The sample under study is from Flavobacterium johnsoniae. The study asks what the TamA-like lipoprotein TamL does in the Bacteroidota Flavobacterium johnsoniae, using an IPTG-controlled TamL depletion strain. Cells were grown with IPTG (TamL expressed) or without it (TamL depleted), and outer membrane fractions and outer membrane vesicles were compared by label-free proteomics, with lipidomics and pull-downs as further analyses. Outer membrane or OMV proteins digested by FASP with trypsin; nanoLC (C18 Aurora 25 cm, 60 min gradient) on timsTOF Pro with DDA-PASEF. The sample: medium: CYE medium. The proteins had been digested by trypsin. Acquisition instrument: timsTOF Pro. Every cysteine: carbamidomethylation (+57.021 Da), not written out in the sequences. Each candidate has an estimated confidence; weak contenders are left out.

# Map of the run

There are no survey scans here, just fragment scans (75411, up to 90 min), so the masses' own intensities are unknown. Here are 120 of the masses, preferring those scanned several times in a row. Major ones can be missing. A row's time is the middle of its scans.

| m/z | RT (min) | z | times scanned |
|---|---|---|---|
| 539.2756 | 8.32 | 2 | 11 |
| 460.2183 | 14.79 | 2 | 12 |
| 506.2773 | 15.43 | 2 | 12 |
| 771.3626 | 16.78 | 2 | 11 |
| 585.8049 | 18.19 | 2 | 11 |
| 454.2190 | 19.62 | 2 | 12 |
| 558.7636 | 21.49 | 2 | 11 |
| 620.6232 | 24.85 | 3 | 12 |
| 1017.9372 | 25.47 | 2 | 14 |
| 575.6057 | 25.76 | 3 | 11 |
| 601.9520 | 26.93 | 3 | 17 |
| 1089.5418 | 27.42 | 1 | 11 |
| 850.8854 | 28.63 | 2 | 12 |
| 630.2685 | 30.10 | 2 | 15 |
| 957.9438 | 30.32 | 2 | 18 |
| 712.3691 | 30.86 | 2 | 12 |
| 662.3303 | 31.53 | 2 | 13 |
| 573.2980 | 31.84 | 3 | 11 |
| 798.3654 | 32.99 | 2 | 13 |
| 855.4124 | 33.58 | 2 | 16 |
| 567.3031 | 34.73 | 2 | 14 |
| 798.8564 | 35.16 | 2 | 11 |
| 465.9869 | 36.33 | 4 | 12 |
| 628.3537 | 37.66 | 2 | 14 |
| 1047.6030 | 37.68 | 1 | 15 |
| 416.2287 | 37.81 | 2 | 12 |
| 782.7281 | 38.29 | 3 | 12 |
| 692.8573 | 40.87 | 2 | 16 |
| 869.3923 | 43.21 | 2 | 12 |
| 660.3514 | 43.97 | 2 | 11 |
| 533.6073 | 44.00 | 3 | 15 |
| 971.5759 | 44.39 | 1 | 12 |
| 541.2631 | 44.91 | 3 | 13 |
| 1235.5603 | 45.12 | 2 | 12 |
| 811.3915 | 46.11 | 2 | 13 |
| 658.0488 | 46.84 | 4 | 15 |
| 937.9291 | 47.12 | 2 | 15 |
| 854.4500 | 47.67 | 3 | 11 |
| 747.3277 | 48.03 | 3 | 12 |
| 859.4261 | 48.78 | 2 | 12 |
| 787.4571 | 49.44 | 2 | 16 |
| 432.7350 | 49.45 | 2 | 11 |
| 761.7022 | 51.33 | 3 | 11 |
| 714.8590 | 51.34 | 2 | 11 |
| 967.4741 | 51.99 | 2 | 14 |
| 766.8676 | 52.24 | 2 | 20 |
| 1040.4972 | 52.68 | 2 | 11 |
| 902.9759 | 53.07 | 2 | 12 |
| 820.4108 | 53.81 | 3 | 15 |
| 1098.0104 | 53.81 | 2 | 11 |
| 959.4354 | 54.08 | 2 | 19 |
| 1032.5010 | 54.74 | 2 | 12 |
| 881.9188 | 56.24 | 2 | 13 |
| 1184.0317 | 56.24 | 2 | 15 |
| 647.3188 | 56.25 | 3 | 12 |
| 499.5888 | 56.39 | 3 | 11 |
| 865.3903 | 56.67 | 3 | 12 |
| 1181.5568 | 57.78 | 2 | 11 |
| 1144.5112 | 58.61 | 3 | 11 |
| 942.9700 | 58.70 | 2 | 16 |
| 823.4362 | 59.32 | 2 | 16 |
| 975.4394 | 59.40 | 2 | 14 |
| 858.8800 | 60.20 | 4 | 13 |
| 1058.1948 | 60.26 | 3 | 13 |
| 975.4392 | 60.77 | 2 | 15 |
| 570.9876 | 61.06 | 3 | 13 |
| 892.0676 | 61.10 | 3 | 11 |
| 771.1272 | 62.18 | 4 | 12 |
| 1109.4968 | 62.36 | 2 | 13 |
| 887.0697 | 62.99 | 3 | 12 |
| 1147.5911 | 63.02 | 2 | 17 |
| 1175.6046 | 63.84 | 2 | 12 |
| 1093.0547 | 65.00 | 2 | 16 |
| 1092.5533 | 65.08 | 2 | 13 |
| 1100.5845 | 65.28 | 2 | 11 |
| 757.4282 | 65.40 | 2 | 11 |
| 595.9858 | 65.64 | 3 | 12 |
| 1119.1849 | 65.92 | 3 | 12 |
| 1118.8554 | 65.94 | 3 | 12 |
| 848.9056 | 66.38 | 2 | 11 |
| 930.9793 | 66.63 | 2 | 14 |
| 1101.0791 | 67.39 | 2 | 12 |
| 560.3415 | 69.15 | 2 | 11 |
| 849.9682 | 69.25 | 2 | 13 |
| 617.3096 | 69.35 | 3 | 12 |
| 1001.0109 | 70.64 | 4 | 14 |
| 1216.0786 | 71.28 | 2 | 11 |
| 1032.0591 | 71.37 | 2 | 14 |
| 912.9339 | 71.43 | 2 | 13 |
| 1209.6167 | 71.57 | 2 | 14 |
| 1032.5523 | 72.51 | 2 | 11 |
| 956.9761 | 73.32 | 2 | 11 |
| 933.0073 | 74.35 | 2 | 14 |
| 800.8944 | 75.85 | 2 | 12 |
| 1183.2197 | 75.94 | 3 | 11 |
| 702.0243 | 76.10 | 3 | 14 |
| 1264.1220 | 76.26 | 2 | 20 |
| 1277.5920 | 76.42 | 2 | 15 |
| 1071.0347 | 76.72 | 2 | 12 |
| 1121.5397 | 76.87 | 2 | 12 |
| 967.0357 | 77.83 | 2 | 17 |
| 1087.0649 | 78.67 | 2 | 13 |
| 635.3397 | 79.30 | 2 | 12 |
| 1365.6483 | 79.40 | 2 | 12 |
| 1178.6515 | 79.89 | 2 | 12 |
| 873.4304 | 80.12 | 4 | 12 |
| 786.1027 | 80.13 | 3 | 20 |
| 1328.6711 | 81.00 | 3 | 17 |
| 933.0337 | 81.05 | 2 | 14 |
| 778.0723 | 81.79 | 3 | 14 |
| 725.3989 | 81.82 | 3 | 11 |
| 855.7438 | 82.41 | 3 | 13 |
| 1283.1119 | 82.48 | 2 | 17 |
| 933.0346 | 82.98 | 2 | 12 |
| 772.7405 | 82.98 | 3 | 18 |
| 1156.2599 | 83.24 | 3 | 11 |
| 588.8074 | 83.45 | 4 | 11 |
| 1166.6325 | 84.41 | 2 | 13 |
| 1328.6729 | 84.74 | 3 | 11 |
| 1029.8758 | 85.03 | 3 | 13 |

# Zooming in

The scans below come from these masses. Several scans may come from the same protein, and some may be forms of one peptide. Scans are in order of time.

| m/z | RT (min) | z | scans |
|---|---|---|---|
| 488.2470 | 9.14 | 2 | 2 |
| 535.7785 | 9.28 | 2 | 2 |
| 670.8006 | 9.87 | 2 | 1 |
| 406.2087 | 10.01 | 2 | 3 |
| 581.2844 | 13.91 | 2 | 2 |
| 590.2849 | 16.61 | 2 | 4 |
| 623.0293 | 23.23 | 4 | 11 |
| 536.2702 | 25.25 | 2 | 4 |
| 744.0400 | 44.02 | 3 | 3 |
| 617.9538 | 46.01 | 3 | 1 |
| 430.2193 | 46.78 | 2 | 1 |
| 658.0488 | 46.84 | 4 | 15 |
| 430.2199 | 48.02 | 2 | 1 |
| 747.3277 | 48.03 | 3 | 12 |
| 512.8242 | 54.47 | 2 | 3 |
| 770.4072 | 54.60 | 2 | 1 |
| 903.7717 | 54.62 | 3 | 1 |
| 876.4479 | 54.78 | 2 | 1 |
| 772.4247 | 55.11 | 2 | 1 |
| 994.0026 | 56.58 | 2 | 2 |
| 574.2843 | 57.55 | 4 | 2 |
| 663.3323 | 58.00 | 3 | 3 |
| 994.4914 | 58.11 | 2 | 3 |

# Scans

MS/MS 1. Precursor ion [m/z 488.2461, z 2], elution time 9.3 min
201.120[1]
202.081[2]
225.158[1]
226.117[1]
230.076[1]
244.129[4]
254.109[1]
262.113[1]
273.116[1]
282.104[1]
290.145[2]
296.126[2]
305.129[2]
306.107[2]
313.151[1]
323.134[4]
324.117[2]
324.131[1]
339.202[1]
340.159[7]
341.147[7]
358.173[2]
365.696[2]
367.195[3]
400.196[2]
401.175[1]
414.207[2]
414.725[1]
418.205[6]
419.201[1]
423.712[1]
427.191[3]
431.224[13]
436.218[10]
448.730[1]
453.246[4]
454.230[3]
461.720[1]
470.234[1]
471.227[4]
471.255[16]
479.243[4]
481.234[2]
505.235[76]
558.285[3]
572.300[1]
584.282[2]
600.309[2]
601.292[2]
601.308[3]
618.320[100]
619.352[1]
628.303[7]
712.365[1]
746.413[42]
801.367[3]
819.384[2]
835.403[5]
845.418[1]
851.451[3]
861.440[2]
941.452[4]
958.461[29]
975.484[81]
Rank 1: NDKLSQDR, 99%
From: OmpA/MotB domain protein (Fjoh_0697, A5FM39)
Fragment assignments:
- y2 +DR, 290.15
- y3 +Q, 418.21
- y4 +S, 505.24
- y5 +L, 618.32
- y6 +K, 746.41
- y7 +D, 861.44
- y7²⁺, 431.22
- b2 +ND, 230.08
- b3 +K, 358.17
- b4 +L, 471.26
- b5 +S, 558.29
- b7 +QD, 801.37
- y2-NH3, 273.12
- y3-H2O, 400.20
- y3-NH3, 401.18
- y5-H2O, 600.31
- y5-NH3, 601.29
- b3-H2O, 340.16
- b3-NH3, 341.15
- b4-H2O, 453.25
- b4-NH3, 454.23
- a2, 202.08
- precursor-H2O²⁺, 479.24
- precursor, 975.48
- DK internal, 244.13

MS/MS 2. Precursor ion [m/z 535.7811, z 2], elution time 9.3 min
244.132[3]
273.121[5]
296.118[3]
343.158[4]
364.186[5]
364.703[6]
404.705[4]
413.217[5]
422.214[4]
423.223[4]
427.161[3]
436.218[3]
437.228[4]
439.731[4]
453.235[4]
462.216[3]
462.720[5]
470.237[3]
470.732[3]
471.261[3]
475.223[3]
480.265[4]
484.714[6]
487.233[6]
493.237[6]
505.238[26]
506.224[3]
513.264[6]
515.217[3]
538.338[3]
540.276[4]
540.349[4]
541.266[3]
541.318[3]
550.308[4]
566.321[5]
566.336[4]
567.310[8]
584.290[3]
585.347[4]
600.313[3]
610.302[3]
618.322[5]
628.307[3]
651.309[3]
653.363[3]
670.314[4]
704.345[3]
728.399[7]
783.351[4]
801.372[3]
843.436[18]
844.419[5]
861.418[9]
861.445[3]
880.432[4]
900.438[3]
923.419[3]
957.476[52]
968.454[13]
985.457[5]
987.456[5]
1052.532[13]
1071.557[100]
Rank 1: IND[-18.0106]KLSQDR, 15%; alternatively INDKLS[-18.0106]QDR, 10%
From: OmpA/MotB domain protein (Fjoh_0697, A5FM39), if the peptide is right
Fragment assignments for the first candidate:
- y4, 505.24
- y5 +L, 618.32
- y7 +D[-18.0106]K, 843.44
- y8 +N, 957.48
- b5, 566.34
- b6 +S, 653.36
- y2-NH3, 273.12
- y4-H2O, 487.23
- y5-H2O, 600.31
- y6-H2O, 728.40
- y6-H2O²⁺, 364.70
- y7-H2O²⁺, 413.22
- y8-H2O²⁺, 470.24
- y8-NH3²⁺, 470.73
- b4-NH3, 436.22
- a5, 538.34

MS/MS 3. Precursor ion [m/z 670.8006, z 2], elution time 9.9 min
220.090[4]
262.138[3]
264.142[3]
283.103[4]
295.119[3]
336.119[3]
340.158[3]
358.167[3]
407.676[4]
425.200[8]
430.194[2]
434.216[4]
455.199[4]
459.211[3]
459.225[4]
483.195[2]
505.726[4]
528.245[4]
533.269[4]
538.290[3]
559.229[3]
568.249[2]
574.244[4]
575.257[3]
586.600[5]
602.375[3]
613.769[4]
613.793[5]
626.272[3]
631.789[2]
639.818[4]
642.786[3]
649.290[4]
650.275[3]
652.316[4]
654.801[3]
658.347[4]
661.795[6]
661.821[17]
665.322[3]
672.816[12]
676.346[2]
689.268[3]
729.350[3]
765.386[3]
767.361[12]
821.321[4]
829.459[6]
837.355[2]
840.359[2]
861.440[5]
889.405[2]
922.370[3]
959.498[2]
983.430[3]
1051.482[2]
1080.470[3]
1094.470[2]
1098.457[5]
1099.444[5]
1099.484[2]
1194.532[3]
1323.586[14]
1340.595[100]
Rank 1: GGKDTDGDGIYDK, 95%
From: OmpA/MotB domain protein (Fjoh_0697, A5FM39)
Fragment assignments:
- y2 +DK, 262.14
- y3 +Y, 425.20
- y4 +I, 538.29
- y7 +GDG, 767.36
- y9 +TD, 983.43
- y10 +D, 1098.46
- y11²⁺ +K, 613.77
- b4, 358.17
- b5 +T, 459.23
- b6 +D, 574.24
- b4-H2O, 340.16
- precursor-H2O²⁺, 661.80
- precursor, 1340.60

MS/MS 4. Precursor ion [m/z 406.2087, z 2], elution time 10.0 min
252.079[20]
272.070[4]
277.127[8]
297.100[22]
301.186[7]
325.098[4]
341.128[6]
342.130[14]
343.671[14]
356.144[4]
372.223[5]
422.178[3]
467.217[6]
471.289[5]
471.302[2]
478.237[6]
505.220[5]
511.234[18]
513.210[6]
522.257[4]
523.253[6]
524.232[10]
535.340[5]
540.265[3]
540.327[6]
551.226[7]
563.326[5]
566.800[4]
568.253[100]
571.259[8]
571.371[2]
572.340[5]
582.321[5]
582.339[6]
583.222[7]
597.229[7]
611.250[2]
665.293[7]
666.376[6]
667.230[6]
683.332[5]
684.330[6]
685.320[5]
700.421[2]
Rank 1: CPT[-18.0106]VAGPK, 60%
From: OmpA/MotB domain protein (Fjoh_0697, A5FM39), if the peptide is right
Fragment assignments:
- y3 +GPK, 301.19
- y4 +A, 372.22
- y5 +V, 471.29
- b3 +CPT[-18.0106], 341.13
- b5 +VA, 511.23
- b6 +G, 568.25
- b4-H2O, 422.18

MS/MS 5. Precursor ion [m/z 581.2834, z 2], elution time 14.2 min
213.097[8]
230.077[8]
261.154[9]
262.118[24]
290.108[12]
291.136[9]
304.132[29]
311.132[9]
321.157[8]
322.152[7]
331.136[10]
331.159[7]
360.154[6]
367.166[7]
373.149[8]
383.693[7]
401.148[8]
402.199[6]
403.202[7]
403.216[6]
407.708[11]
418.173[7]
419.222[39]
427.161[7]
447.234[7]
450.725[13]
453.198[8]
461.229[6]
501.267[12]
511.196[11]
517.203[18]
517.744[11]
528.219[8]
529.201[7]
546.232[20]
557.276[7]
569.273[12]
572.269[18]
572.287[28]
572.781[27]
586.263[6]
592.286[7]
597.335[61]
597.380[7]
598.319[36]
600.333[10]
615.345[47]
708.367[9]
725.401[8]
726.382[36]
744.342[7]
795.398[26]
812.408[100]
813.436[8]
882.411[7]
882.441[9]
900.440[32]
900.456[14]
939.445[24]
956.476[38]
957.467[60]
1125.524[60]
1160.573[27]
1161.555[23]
Rank 1: GFGSSQ[-17.0265]PVASNK, 50%; alternatively GFGSSQPVASN[-17.0265]K, 20%
From: OmpA/MotB domain protein (Fjoh_0697, A5FM39), if the peptide is right
Fragment assignments for the first candidate:
- y2 +NK, 261.15
- y4 +AS, 419.22
- y6 +PV, 615.35
- y7 +Q[-17.0265], 726.38
- y9 +SS, 900.44
- y9²⁺, 450.73
- y10 +G, 957.47
- b3 +GFG, 262.12
- y3-NH3, 331.16
- y4-NH3, 402.20
- y5-NH3, 501.27
- y6-H2O, 597.34
- y6-NH3, 598.32
- y7-H2O, 708.37
- y8-H2O, 795.40
- y9-H2O, 882.44
- y10-H2O, 939.45
- b4-H2O, 331.14
- b5-H2O, 418.17
- b6-H2O, 529.20
- precursor-H2O²⁺, 572.27
- precursor, 1161.56

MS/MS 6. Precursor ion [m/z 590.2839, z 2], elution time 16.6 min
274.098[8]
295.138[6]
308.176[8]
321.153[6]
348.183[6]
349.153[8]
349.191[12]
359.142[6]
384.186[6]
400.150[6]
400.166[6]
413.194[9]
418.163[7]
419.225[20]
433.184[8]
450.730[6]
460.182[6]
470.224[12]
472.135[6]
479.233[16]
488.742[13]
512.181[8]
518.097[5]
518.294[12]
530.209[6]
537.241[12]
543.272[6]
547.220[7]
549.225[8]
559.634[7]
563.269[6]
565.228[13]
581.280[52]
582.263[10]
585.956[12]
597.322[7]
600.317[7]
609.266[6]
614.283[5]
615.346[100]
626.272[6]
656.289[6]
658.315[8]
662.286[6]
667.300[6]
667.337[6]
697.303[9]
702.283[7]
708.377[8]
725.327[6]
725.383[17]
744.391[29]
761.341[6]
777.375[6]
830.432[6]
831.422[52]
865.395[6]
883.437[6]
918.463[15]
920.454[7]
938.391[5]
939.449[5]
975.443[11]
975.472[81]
Rank 1: GFGSSQ[+0.9840]PVASNK, 99%
From: OmpA/MotB domain protein (Fjoh_0697, A5FM39)
Fragment assignments:
- y3 +SNK, 348.18
- y4 +A, 419.23
- y5 +V, 518.29
- y6 +P, 615.35
- y6²⁺, 308.18
- y7 +Q[+0.9840], 744.39
- y8 +S, 831.42
- y9 +S, 918.46
- y10 +G, 975.47
- b4, 349.15
- b6 +SQ[+0.9840], 565.23
- b7 +P, 662.29
- b8 +V, 761.34
- y9-H2O²⁺, 450.73
- y10-H2O²⁺, 479.23
- b6-H2O, 547.22
- precursor-H2O²⁺, 581.28

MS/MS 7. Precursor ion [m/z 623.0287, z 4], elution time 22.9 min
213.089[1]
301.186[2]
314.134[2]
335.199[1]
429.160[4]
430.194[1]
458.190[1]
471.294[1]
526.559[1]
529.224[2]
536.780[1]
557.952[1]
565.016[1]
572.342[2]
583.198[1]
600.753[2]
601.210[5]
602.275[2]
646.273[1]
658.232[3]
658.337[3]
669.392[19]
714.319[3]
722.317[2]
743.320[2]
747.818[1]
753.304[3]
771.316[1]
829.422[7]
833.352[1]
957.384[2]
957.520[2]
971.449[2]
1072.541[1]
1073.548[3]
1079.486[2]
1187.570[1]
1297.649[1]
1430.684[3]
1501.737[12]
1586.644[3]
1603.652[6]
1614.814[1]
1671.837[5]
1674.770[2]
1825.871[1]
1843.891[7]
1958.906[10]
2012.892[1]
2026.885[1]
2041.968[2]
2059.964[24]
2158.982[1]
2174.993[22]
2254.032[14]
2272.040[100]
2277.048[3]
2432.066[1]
Rank 1: GCPDTDGDGIADKDDKCPTVAGPK, 99%
From: OmpA/MotB domain protein (Fjoh_0697, A5FM39)
Fragment assignments:
- y3 +GPK, 301.19
- y5 +VA, 471.29
- y6 +T, 572.34
- y7 +P, 669.39
- y7²⁺, 335.20
- y8 +C, 829.42
- y9 +K, 957.52
- y10 +D, 1072.54
- y10²⁺, 536.78
- y11 +D, 1187.57
- y12²⁺ +K, 658.34
- y13 +D, 1430.68
- y14 +A, 1501.74
- y15 +I, 1614.81
- y16 +G, 1671.84
- y16³⁺, 557.95
- y18 +GD, 1843.89
- y19 +D, 1958.91
- y20 +T, 2059.96
- y21 +D, 2174.99
- y22 +P, 2272.04
- y23 +C, 2432.07
- y12-H2O, 1297.65
- y18-H2O, 1825.87
- y19-NH3²⁺, 971.45
- y20-H2O, 2041.97
- y21-NH3²⁺, 1079.49
- y22-H2O, 2254.03
- PDT internal, 314.13
- PDTD internal, 429.16
- ADKD internal, 430.19
- PDTDGD internal, 601.21

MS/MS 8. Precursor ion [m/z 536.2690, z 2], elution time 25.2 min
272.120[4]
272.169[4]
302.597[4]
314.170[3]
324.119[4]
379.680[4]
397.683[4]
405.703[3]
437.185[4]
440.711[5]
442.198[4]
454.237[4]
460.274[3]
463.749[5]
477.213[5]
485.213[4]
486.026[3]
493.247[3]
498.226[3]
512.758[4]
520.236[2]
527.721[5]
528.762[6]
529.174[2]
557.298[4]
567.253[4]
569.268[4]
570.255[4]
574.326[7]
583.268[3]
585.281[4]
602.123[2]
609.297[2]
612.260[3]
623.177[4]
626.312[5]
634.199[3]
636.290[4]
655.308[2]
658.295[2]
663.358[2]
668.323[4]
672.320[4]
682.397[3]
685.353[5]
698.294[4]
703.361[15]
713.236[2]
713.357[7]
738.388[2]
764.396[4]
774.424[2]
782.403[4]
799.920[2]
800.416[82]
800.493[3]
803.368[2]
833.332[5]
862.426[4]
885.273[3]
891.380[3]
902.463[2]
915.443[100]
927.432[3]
Rank 1: GVN[+0.9840]PENLEAK, 99%
From: OmpA/MotB domain protein (Fjoh_0697, A5FM39)
Fragment assignments:
- y4, 460.27
- y5 +N, 574.33
- y6 +E, 703.36
- y7 +P, 800.42
- y8 +N[+0.9840], 915.44
- b3 +GVN[+0.9840], 272.12
- b5 +PE, 498.23
- b6 +N, 612.26
- y5-NH3, 557.30
- y6-H2O, 685.35
- y7-H2O, 782.40
- LEA internal, 314.17
- PENLE internal, 583.27

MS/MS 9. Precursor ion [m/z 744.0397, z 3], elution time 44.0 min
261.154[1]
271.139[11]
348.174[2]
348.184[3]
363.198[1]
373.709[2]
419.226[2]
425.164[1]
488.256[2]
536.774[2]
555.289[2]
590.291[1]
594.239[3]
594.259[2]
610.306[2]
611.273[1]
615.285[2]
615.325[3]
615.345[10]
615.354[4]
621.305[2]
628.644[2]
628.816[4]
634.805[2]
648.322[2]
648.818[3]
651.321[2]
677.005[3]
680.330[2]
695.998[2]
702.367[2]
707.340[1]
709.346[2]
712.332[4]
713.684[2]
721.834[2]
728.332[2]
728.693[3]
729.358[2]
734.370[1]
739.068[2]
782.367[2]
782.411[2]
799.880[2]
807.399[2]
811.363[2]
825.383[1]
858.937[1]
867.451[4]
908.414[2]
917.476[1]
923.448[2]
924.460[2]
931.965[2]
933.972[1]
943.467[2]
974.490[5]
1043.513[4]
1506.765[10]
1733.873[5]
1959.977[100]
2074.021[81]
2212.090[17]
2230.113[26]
Against scan 6, this peptide measures about 1050.54 Da heavier. Shared peaks include that scan's y3, y4 and y6.
Rank 1: GVNPENLEAKGFGSSQPVASNK, 99%
From: OmpA/MotB domain protein (Fjoh_0697, A5FM39)
Fragment assignments:
- y2 +NK, 261.15
- y3 +S, 348.18
- y4 +A, 419.23
- y6 +PV, 615.35
- y9 +SSQ, 917.48
- y10 +G, 974.49
- y15, 1506.77
- y17 +NL, 1733.87
- y17²⁺, 867.45
- y18²⁺ +E, 931.97
- y19 +P, 1959.98
- y20 +N, 2074.02
- b3 +GVN, 271.14
- b6 +PEN, 611.27
- b9 +LEA, 924.46
- b11²⁺ +KG, 555.29
- b12²⁺ +F, 628.82
- y7-H2O²⁺, 363.20
- y17-NH3²⁺, 858.94
- y18-NH3²⁺, 923.45
- b6-NH3, 594.26
- b7-NH3, 707.34
- b13-H2O²⁺, 648.32
- b13-NH3²⁺, 648.82
- b16-NH3²⁺, 799.88
- precursor, 2230.11

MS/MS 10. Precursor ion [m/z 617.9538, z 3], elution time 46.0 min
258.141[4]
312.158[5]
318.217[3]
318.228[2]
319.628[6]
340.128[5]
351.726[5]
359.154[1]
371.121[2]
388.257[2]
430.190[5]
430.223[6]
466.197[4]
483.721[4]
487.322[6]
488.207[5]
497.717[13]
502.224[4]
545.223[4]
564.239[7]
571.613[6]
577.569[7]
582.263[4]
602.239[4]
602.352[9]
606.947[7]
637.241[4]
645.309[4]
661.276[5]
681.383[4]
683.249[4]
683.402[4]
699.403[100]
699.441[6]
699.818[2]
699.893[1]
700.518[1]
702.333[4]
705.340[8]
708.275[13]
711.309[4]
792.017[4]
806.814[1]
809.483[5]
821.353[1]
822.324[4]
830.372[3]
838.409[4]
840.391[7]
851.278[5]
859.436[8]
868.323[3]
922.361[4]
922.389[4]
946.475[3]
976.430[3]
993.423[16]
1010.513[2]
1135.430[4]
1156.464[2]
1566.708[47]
Rank 1: DGIYDKDDACPDVAGLK, 99%
From: OmpA/MotB domain protein (Fjoh_0697, A5FM39)
Fragment assignments:
- y4, 388.26
- y5 +V, 487.32
- y6 +D, 602.35
- y7 +P, 699.40
- y8 +C, 859.44
- y8²⁺, 430.22
- y13²⁺, 702.33
- y14 +Y, 1566.71
- y15²⁺ +I, 840.39
- b5, 564.24
- b8 +KDD, 922.39
- b9 +A, 993.42
- y7-H2O, 681.38
- b9-H2O²⁺, 488.21
- b10-H2O, 1135.43
- a3, 258.14
- PDV internal, 312.16

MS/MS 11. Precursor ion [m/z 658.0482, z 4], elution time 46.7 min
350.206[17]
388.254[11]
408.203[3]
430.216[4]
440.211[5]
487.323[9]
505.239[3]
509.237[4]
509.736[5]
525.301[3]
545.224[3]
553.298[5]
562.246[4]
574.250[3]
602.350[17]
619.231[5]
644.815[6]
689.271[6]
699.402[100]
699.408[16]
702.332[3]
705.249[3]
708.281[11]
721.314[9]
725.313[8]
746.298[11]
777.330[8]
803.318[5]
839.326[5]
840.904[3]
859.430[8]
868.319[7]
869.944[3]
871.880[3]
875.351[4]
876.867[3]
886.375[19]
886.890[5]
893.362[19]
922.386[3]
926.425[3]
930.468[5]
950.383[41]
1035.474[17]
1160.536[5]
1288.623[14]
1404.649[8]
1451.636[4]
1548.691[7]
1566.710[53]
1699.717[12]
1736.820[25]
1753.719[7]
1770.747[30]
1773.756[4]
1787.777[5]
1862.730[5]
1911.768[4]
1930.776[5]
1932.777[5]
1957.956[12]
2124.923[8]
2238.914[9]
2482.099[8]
Against scan 10, this peptide measures about 777.32 Da heavier. The peaks in common include scan 10's y4, y5, y6, y7, y8, y8²⁺, y13²⁺ and y14. Moved by the same mass: that scan's b8 to 1699.72 (b16 here), b9 to 1770.75 (b17 here).
Rank 1: FGGKDTDGDGIYDKDDACPDVAGLK, 99%
From: OmpA/MotB domain protein (Fjoh_0697, A5FM39)
Fragment assignments:
- y4, 388.25
- y5 +V, 487.32
- y6 +D, 602.35
- y7 +P, 699.40
- y7²⁺, 350.21
- y8 +C, 859.43
- y8²⁺, 430.22
- y9 +A, 930.47
- y11 +DD, 1160.54
- y12 +K, 1288.62
- y12²⁺, 644.82
- y13²⁺ +D, 702.33
- y14 +Y, 1566.71
- y16 +GI, 1736.82
- y17²⁺ +D, 926.43
- y20 +TDG, 2124.92
- y24, 2482.10
- b5, 505.24
- b7 +TD, 721.31
- b9 +GD, 893.36
- b10 +G, 950.38
- b16, 1699.72
- b17 +A, 1770.75
- b18 +C, 1930.78
- y14-H2O, 1548.69
- b9-H2O, 875.35
- b14-H2O, 1451.64
- b17-NH3, 1753.72
- b17-H2O²⁺, 876.87
- a10, 922.39
- PDVAG internal, 440.21
- PDVAGL internal, 553.30

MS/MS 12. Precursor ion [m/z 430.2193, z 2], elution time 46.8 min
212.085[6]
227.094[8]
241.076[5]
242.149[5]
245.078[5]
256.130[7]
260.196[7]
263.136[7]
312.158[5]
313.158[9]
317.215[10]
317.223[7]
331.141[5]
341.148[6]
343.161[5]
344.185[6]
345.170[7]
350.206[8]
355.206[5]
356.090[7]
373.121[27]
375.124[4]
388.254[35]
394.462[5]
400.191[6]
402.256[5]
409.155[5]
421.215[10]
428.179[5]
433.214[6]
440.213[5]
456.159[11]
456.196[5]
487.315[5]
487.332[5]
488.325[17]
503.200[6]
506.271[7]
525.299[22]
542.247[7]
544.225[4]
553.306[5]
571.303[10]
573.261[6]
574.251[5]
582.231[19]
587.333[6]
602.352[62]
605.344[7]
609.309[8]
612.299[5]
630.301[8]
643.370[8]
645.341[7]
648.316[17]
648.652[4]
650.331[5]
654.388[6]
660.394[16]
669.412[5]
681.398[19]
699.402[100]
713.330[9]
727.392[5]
Relative to scan 10, this peptide measures about 992.42 Da lighter. Recurring here: scan 10's y4, y5, y6 and y7.
Rank 1: CPDVAGLK, 99%
From: OmpA/MotB domain protein (Fjoh_0697, A5FM39)
Fragment assignments:
- y2 +LK, 260.20
- y3 +G, 317.22
- y4 +A, 388.25
- y5 +V, 487.33
- y6 +D, 602.35
- y7 +P, 699.40
- y7²⁺, 350.21
- b3 +CPD, 373.12
- b7, 713.33
- y7-H2O, 681.40
- b6-H2O, 582.23
- precursor-H2O²⁺, 421.22
- AGL internal, 242.15
- PDV internal, 312.16
- DVAG internal, 343.16
- PDVAG internal, 440.21

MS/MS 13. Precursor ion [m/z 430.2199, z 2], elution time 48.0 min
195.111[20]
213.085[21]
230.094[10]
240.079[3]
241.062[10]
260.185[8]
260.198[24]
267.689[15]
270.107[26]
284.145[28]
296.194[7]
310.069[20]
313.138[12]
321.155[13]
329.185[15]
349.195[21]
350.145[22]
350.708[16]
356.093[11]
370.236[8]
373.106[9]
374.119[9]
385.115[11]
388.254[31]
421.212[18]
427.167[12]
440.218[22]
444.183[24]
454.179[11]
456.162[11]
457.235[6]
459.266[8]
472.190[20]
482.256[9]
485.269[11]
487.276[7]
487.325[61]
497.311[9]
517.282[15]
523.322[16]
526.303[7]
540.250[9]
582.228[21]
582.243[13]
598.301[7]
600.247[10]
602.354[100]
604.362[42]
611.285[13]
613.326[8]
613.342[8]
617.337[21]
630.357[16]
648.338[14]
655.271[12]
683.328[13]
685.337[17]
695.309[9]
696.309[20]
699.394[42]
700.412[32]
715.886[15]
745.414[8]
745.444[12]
Same precursor as scan 12. Recurring here: scan 12's y2, y4, y5 and y6.
Rank 1: CPDVAGLK, 98%
From: OmpA/MotB domain protein (Fjoh_0697, A5FM39)
Fragment assignments:
- y2 +LK, 260.20
- y4 +AG, 388.25
- y5 +V, 487.33
- y6 +D, 602.35
- b4, 472.19
- b6 +AG, 600.25
- b2-H2O, 240.08
- b4-H2O, 454.18
- a2, 230.09
- precursor-H2O²⁺, 421.21
- PDVAG internal, 440.22

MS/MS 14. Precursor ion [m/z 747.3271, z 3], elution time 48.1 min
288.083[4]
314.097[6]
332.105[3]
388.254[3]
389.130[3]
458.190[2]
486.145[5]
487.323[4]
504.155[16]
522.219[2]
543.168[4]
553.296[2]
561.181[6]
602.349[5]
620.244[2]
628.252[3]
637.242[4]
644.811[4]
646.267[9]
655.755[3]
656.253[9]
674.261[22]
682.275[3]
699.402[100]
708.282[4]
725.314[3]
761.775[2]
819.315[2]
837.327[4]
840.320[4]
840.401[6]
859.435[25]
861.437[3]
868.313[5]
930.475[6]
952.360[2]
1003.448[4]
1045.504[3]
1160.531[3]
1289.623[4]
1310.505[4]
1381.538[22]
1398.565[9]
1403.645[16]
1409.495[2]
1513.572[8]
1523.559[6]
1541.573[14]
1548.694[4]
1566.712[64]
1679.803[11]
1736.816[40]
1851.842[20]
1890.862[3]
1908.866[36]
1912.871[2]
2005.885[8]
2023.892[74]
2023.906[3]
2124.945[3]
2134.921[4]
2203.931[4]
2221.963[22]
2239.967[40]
Relative to scan 10, this peptide measures about 388.12 Da heavier. Shared peaks include scan 10's y4, y5, y6, y7, y8, y14 and y15²⁺. Moved by the same mass: scan 10's b5 to 952.36 (b9 here), b8 to 1310.51 (b12 here), b9 to 1381.54 (b13 here).
Rank 1: DTDGDGIYDKDDACPDVAGLK, 99%
From: OmpA/MotB domain protein (Fjoh_0697, A5FM39)
Fragment assignments:
- y4, 388.25
- y5 +V, 487.32
- y6 +D, 602.35
- y7 +P, 699.40
- y8 +C, 859.44
- y9 +A, 930.48
- y10 +D, 1045.50
- y11 +D, 1160.53
- y12²⁺ +K, 644.81
- y13 +D, 1403.65
- y14 +Y, 1566.71
- y15 +I, 1679.80
- y15²⁺, 840.40
- y16 +G, 1736.82
- y17 +D, 1851.84
- y18 +G, 1908.87
- y19 +D, 2023.89
- y20 +T, 2124.95
- b3 +DTD, 332.11
- b4 +G, 389.13
- b5 +D, 504.16
- b6 +G, 561.18
- b7 +I, 674.26
- b8 +Y, 837.33
- b9 +D, 952.36
- b12 +KDD, 1310.51
- b12²⁺, 655.76
- b13 +A, 1381.54
- b14 +C, 1541.57
- y14-H2O, 1548.69
- y18-H2O, 1890.86
- y19-H2O, 2005.89
- y19-H2O²⁺, 1003.45
- b3-H2O, 314.10
- b5-H2O, 486.15
- b6-H2O, 543.17
- b7-H2O, 656.25
- b8-H2O, 819.32
- b13-H2O²⁺, 682.28
- b14-H2O, 1523.56
- b16-H2O²⁺, 868.31
- a7, 646.27
- a14, 1513.57
- precursor, 2239.97
- DGD internal, 288.08
- YDKD internal, 522.22
- PDVAGL internal, 553.30

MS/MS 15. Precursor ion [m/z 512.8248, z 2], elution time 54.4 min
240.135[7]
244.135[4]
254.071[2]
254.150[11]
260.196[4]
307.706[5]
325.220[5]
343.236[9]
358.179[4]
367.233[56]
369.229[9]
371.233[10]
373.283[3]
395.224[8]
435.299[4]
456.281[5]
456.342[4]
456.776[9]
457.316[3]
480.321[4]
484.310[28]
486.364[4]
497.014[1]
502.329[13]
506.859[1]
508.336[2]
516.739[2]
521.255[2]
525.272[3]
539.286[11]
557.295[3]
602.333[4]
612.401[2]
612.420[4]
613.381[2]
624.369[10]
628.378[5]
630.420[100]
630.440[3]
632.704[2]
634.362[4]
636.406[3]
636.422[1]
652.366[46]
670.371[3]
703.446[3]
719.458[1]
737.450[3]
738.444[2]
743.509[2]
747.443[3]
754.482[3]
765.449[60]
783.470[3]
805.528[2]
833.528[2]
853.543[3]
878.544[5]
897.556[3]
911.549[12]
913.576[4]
Rank 1: LD[-18.0106]AIKEILK, 85%
From: OmpA/MotB domain protein (Fjoh_0697, A5FM39)
Fragment assignments:
- y2 +LK, 260.20
- y3 +I, 373.28
- y4 +E, 502.33
- y5 +K, 630.42
- y6 +I, 743.51
- y8 +D[-18.0106]A, 911.55
- y8²⁺, 456.28
- b4, 395.22
- b6 +KE, 652.37
- b7 +I, 765.45
- b8 +L, 878.54
- y4-H2O, 484.31
- y5-H2O, 612.40
- y5-NH3, 613.38
- b6-H2O, 634.36
- b7-H2O, 747.44
- a3, 254.15
- a4, 367.23
- a6, 624.37
- a7, 737.45

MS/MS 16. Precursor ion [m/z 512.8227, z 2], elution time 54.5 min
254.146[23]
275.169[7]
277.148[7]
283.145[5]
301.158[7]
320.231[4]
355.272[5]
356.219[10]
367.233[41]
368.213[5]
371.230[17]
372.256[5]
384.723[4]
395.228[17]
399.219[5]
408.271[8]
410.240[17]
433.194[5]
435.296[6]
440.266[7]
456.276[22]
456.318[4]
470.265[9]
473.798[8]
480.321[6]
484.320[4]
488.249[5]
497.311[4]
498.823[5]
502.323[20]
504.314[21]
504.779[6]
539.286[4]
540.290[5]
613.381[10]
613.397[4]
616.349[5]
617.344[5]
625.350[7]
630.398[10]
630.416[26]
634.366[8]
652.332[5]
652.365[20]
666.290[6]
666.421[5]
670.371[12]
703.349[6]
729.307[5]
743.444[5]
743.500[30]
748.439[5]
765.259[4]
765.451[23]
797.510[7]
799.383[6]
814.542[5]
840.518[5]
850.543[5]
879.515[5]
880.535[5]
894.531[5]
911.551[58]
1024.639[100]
Same precursor as scan 15 and at about the same time. The peaks in common include scan 15's b4, b6, b7, y4, y5, y6, y8 and y8²⁺.
Rank 1: LD[-18.0106]AIKEILK, 90%
From: OmpA/MotB domain protein (Fjoh_0697, A5FM39)
Fragment assignments:
- y4, 502.32
- y5 +K, 630.42
- y6 +I, 743.50
- y6²⁺, 372.26
- y7 +A, 814.54
- y8 +D[-18.0106], 911.55
- y8²⁺, 456.28
- b4, 395.23
- b6 +KE, 652.37
- b7 +I, 765.45
- y3-H2O, 355.27
- y4-H2O, 484.32
- y5-NH3, 613.40
- y7-NH3, 797.51
- y8-NH3, 894.53
- a3, 254.15
- a4, 367.23
- precursor-NH3²⁺, 504.31
- precursor, 1024.64
- EIL internal, 356.22
- IKE internal, 371.23
- D[-18.0106]AIK internal, 410.24

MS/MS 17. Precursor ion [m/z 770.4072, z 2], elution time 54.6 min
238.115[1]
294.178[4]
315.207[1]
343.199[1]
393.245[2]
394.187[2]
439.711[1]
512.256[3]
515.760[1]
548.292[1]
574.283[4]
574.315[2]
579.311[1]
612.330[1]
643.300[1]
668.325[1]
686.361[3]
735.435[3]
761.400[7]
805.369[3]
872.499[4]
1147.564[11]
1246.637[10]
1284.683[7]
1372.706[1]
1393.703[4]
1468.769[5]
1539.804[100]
Rank 1: APSHFQHTAGLVFK, 99%
From: OmpA/MotB domain protein (Fjoh_0697, A5FM39)
Fragment assignments:
- y2 +FK, 294.18
- y3 +V, 393.25
- y7, 735.44
- y8 +H, 872.50
- y10²⁺ +FQ, 574.32
- y11 +H, 1284.68
- y12²⁺ +S, 686.36
- y13 +P, 1468.77
- b6, 668.33
- b7 +H, 805.37
- b11, 1147.56
- b11²⁺, 574.28
- b12 +V, 1246.64
- b13 +F, 1393.70
- b3-H2O, 238.12
- b7-H2O²⁺, 394.19
- precursor-H2O²⁺, 761.40
- precursor, 1539.80
- TAGL internal, 343.20

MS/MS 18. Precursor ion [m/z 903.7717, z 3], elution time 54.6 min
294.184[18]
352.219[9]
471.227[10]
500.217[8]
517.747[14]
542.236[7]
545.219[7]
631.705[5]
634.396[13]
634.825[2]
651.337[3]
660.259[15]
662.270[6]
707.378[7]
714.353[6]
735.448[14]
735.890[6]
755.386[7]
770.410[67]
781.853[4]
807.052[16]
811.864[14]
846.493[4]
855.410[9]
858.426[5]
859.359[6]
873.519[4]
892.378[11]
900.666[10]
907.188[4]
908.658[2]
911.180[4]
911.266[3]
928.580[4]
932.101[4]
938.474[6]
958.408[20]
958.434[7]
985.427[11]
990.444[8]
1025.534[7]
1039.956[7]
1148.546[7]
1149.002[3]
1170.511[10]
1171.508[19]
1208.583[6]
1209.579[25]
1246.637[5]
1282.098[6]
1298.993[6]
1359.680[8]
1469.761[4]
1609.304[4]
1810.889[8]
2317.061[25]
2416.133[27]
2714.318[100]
Against scan 17, the neutral mass is about 1169.49 Da heavier. The peaks in common include scan 17's y2 and y7. Moved by the same mass: that scan's b11 to 2317.06 (b23 here), b12 to 2416.13 (b24 here).
Rank 1: SGDREDAAGVPDAPSHFQHTAGLVFK, 90%
From: OmpA/MotB domain protein (Fjoh_0697, A5FM39)
Fragment assignments:
- y2 +FK, 294.18
- y6, 634.40
- y7 +T, 735.45
- y14²⁺, 770.41
- y20²⁺, 1025.53
- b6, 660.26
- b9 +AAG, 859.36
- b10 +V, 958.43
- b12 +PD, 1170.51
- b16²⁺, 781.85
- b23, 2317.06
- b24 +V, 2416.13
- b24²⁺, 1208.58
- b25²⁺ +F, 1282.10

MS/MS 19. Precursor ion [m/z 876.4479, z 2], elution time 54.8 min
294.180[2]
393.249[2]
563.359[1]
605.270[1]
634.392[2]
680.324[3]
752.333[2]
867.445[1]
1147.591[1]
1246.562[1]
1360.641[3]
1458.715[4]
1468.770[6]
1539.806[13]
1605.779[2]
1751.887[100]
Compared with scan 17, the neutral mass is about 212.08 Da heavier. Recurring here: scan 17's y2, y3 and y13. Moved by the same mass, divided by the ion's charge: scan 17's b11²⁺ to 680.32 (b13²⁺ here), b12 to 1458.72 (b14 here), b13 to 1605.78 (b15 here).
Rank 1: PDAPSHFQHTAGLVFK, 99%
From: OmpA/MotB domain protein (Fjoh_0697, A5FM39)
Fragment assignments:
- y2 +FK, 294.18
- y3 +V, 393.25
- y5 +GL, 563.36
- y6 +A, 634.39
- y13, 1468.77
- y14 +A, 1539.81
- b6, 605.27
- b7 +F, 752.33
- b12, 1246.56
- b13²⁺ +L, 680.32
- b14 +V, 1458.72
- b15 +F, 1605.78
- precursor-H2O²⁺, 867.45
- precursor, 1751.89

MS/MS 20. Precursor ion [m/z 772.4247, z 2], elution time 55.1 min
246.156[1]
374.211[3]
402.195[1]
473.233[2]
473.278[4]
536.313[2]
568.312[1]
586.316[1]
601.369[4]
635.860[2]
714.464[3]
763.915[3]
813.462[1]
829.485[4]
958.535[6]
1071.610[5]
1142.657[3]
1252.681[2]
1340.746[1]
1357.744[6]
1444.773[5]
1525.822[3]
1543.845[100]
Rank 1: VSSQALEDLKVQAR, 99%
From: OmpA/MotB domain protein (Fjoh_0697, A5FM39)
Fragment assignments:
- y2 +AR, 246.16
- y3 +Q, 374.21
- y4 +V, 473.28
- y5 +K, 601.37
- y6 +L, 714.46
- y7 +D, 829.49
- y8 +E, 958.54
- y9 +L, 1071.61
- y9²⁺, 536.31
- y10 +A, 1142.66
- y11²⁺ +Q, 635.86
- y12 +S, 1357.74
- y13 +S, 1444.77
- b4, 402.20
- b5 +A, 473.23
- b6 +L, 586.32
- y11-H2O, 1252.68
- b6-H2O, 568.31
- precursor-NH3²⁺, 763.92
- precursor, 1543.85

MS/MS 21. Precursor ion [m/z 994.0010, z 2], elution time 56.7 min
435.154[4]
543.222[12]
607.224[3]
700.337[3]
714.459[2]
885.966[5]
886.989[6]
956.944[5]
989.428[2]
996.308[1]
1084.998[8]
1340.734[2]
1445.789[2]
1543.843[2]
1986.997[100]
Rank 1: GCPEVSSQALEDLKVQAR, 60%
From: OmpA/MotB domain protein (Fjoh_0697, A5FM39), if the peptide is right
Fragment assignments:
- y6, 714.46
- y14, 1543.84
- b5, 543.22
- y12-NH3, 1340.73
- precursor, 1987.00

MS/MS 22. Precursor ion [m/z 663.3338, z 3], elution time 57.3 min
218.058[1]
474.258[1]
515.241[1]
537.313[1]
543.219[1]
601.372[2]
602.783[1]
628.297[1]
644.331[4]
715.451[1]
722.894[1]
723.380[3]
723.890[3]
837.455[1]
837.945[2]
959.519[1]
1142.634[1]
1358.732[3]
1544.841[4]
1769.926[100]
Rank 1: GCPEVSSQALEDLKVQ[+0.9840]AR, 60%; alternatively GCPEVSSQALEDLKVQAR as its M+1 isotope, 15%; alternatively GCPEVSSQ[+0.9840]ALEDLKVQAR, 5%
From: OmpA/MotB domain protein (Fjoh_0697, A5FM39)
Fragment assignments for the first candidate:
- y4, 474.26
- y6 +LK, 715.45
- y8 +ED, 959.52
- y12, 1358.73
- y13²⁺ +S, 723.38
- y14 +V, 1544.84
- y15²⁺ +E, 837.46
- b2 +GC, 218.06
- b5 +PEV, 543.22

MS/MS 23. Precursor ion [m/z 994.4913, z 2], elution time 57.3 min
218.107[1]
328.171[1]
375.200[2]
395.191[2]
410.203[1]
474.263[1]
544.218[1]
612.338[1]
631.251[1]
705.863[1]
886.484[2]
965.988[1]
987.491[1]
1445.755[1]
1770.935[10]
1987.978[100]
Rank 1: GCPEVSSQALEDLKVQ[+0.9840]AR, 85%
From: OmpA/MotB domain protein (Fjoh_0697, A5FM39)
Fragment assignments:
- y3 +Q[+0.9840]AR, 375.20
- y4 +V, 474.26
- y13, 1445.76
- y16 +PEV, 1770.94
- y17²⁺ +C, 965.99
- precursor, 1987.98

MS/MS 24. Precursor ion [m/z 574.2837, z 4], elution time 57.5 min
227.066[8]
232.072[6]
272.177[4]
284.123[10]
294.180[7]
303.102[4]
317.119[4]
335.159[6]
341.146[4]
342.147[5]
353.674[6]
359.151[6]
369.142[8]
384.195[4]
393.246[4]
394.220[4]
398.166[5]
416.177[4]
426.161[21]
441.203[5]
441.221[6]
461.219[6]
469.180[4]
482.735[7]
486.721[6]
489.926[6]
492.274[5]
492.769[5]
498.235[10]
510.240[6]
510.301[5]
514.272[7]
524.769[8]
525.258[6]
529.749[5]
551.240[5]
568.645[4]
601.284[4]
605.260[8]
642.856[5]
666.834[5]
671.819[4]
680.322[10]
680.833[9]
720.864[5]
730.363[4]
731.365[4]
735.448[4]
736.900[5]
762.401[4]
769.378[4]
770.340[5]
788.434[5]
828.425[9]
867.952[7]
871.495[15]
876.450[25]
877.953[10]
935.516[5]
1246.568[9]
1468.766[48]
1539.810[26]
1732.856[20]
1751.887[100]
Relative to scan 19, the neutral mass is about 542.22 Da heavier. Recurring here: scan 19's y2, y3, y13 and y14.
Rank 1: EDAAGVPDAPSHFQHTAGLVFK, 90%
From: OmpA/MotB domain protein (Fjoh_0697, A5FM39)
Fragment assignments:
- y2 +FK, 294.18
- y3 +V, 393.25
- y7, 735.45
- y11²⁺, 642.86
- y13 +PS, 1468.77
- y14 +A, 1539.81
- y16 +PD, 1751.89
- y16²⁺, 876.45
- y9-NH3²⁺, 492.27
- b2-H2O, 227.07
- b4-H2O, 369.14
- b5-H2O, 426.16
- PDA internal, 284.12

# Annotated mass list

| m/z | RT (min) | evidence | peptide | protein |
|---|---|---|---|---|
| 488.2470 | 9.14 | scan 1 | NDKLSQDR | OmpA/MotB domain protein (A5FM39) |
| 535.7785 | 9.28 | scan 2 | IND[-18.0106]KLSQDR (only a guess) | OmpA/MotB domain protein (A5FM39), if the peptide is right |
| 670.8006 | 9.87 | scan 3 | GGKDTDGDGIYDK | OmpA/MotB domain protein (A5FM39) |
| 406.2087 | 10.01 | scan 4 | CPT[-18.0106]VAGPK (uncertain) | OmpA/MotB domain protein (A5FM39), if the peptide is right |
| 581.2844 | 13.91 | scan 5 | GFGSSQ[-17.0265]PVASNK (uncertain) | OmpA/MotB domain protein (A5FM39), if the peptide is right |
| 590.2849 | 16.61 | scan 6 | GFGSSQ[+0.9840]PVASNK | OmpA/MotB domain protein (A5FM39) |
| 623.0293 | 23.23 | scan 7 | GCPDTDGDGIADKDDKCPTVAGPK | OmpA/MotB domain protein (A5FM39) |
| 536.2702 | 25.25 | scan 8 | GVN[+0.9840]PENLEAK | OmpA/MotB domain protein (A5FM39) |
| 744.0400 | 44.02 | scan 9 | GVNPENLEAKGFGSSQPVASNK | OmpA/MotB domain protein (A5FM39) |
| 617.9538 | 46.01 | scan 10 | DGIYDKDDACPDVAGLK | OmpA/MotB domain protein (A5FM39) |
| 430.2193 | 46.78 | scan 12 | CPDVAGLK | OmpA/MotB domain protein (A5FM39) |
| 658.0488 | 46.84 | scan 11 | FGGKDTDGDGIYDKDDACPDVAGLK | OmpA/MotB domain protein (A5FM39) |
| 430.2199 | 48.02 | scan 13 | CPDVAGLK | OmpA/MotB domain protein (A5FM39) |
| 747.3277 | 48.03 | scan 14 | DTDGDGIYDKDDACPDVAGLK | OmpA/MotB domain protein (A5FM39) |
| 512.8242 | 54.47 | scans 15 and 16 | LD[-18.0106]AIKEILK | OmpA/MotB domain protein (A5FM39) |
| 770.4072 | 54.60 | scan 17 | APSHFQHTAGLVFK | OmpA/MotB domain protein (A5FM39) |
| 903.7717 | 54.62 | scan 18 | SGDREDAAGVPDAPSHFQHTAGLVFK | OmpA/MotB domain protein (A5FM39) |
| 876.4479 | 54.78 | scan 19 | PDAPSHFQHTAGLVFK | OmpA/MotB domain protein (A5FM39) |
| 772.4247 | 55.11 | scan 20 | VSSQALEDLKVQAR | OmpA/MotB domain protein (A5FM39) |
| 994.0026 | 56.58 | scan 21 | GCPEVSSQALEDLKVQAR (uncertain) | OmpA/MotB domain protein (A5FM39), if the peptide is right |
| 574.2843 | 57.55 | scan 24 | EDAAGVPDAPSHFQHTAGLVFK | OmpA/MotB domain protein (A5FM39) |
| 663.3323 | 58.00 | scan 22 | GCPEVSSQALEDLKVQ[+0.9840]AR (modification uncertain) | OmpA/MotB domain protein (A5FM39) |
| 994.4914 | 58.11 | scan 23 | GCPEVSSQALEDLKVQ[+0.9840]AR | OmpA/MotB domain protein (A5FM39) |

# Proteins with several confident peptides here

- Scans 1, 3, 6, 7, 8, 9, 10, 11, 12, 13, 14, 15, 16, 17, 18, 19, 20, 22, 23 and 24: 17 peptides of OmpA/MotB domain protein (Fjoh_0697, A5FM39). These scans cover residues 190-240, 298-321, 354-371, 393-401, 423-430 and 442-463 of its 487 residues. Scans 2, 4, 5 and 21 may belong here too.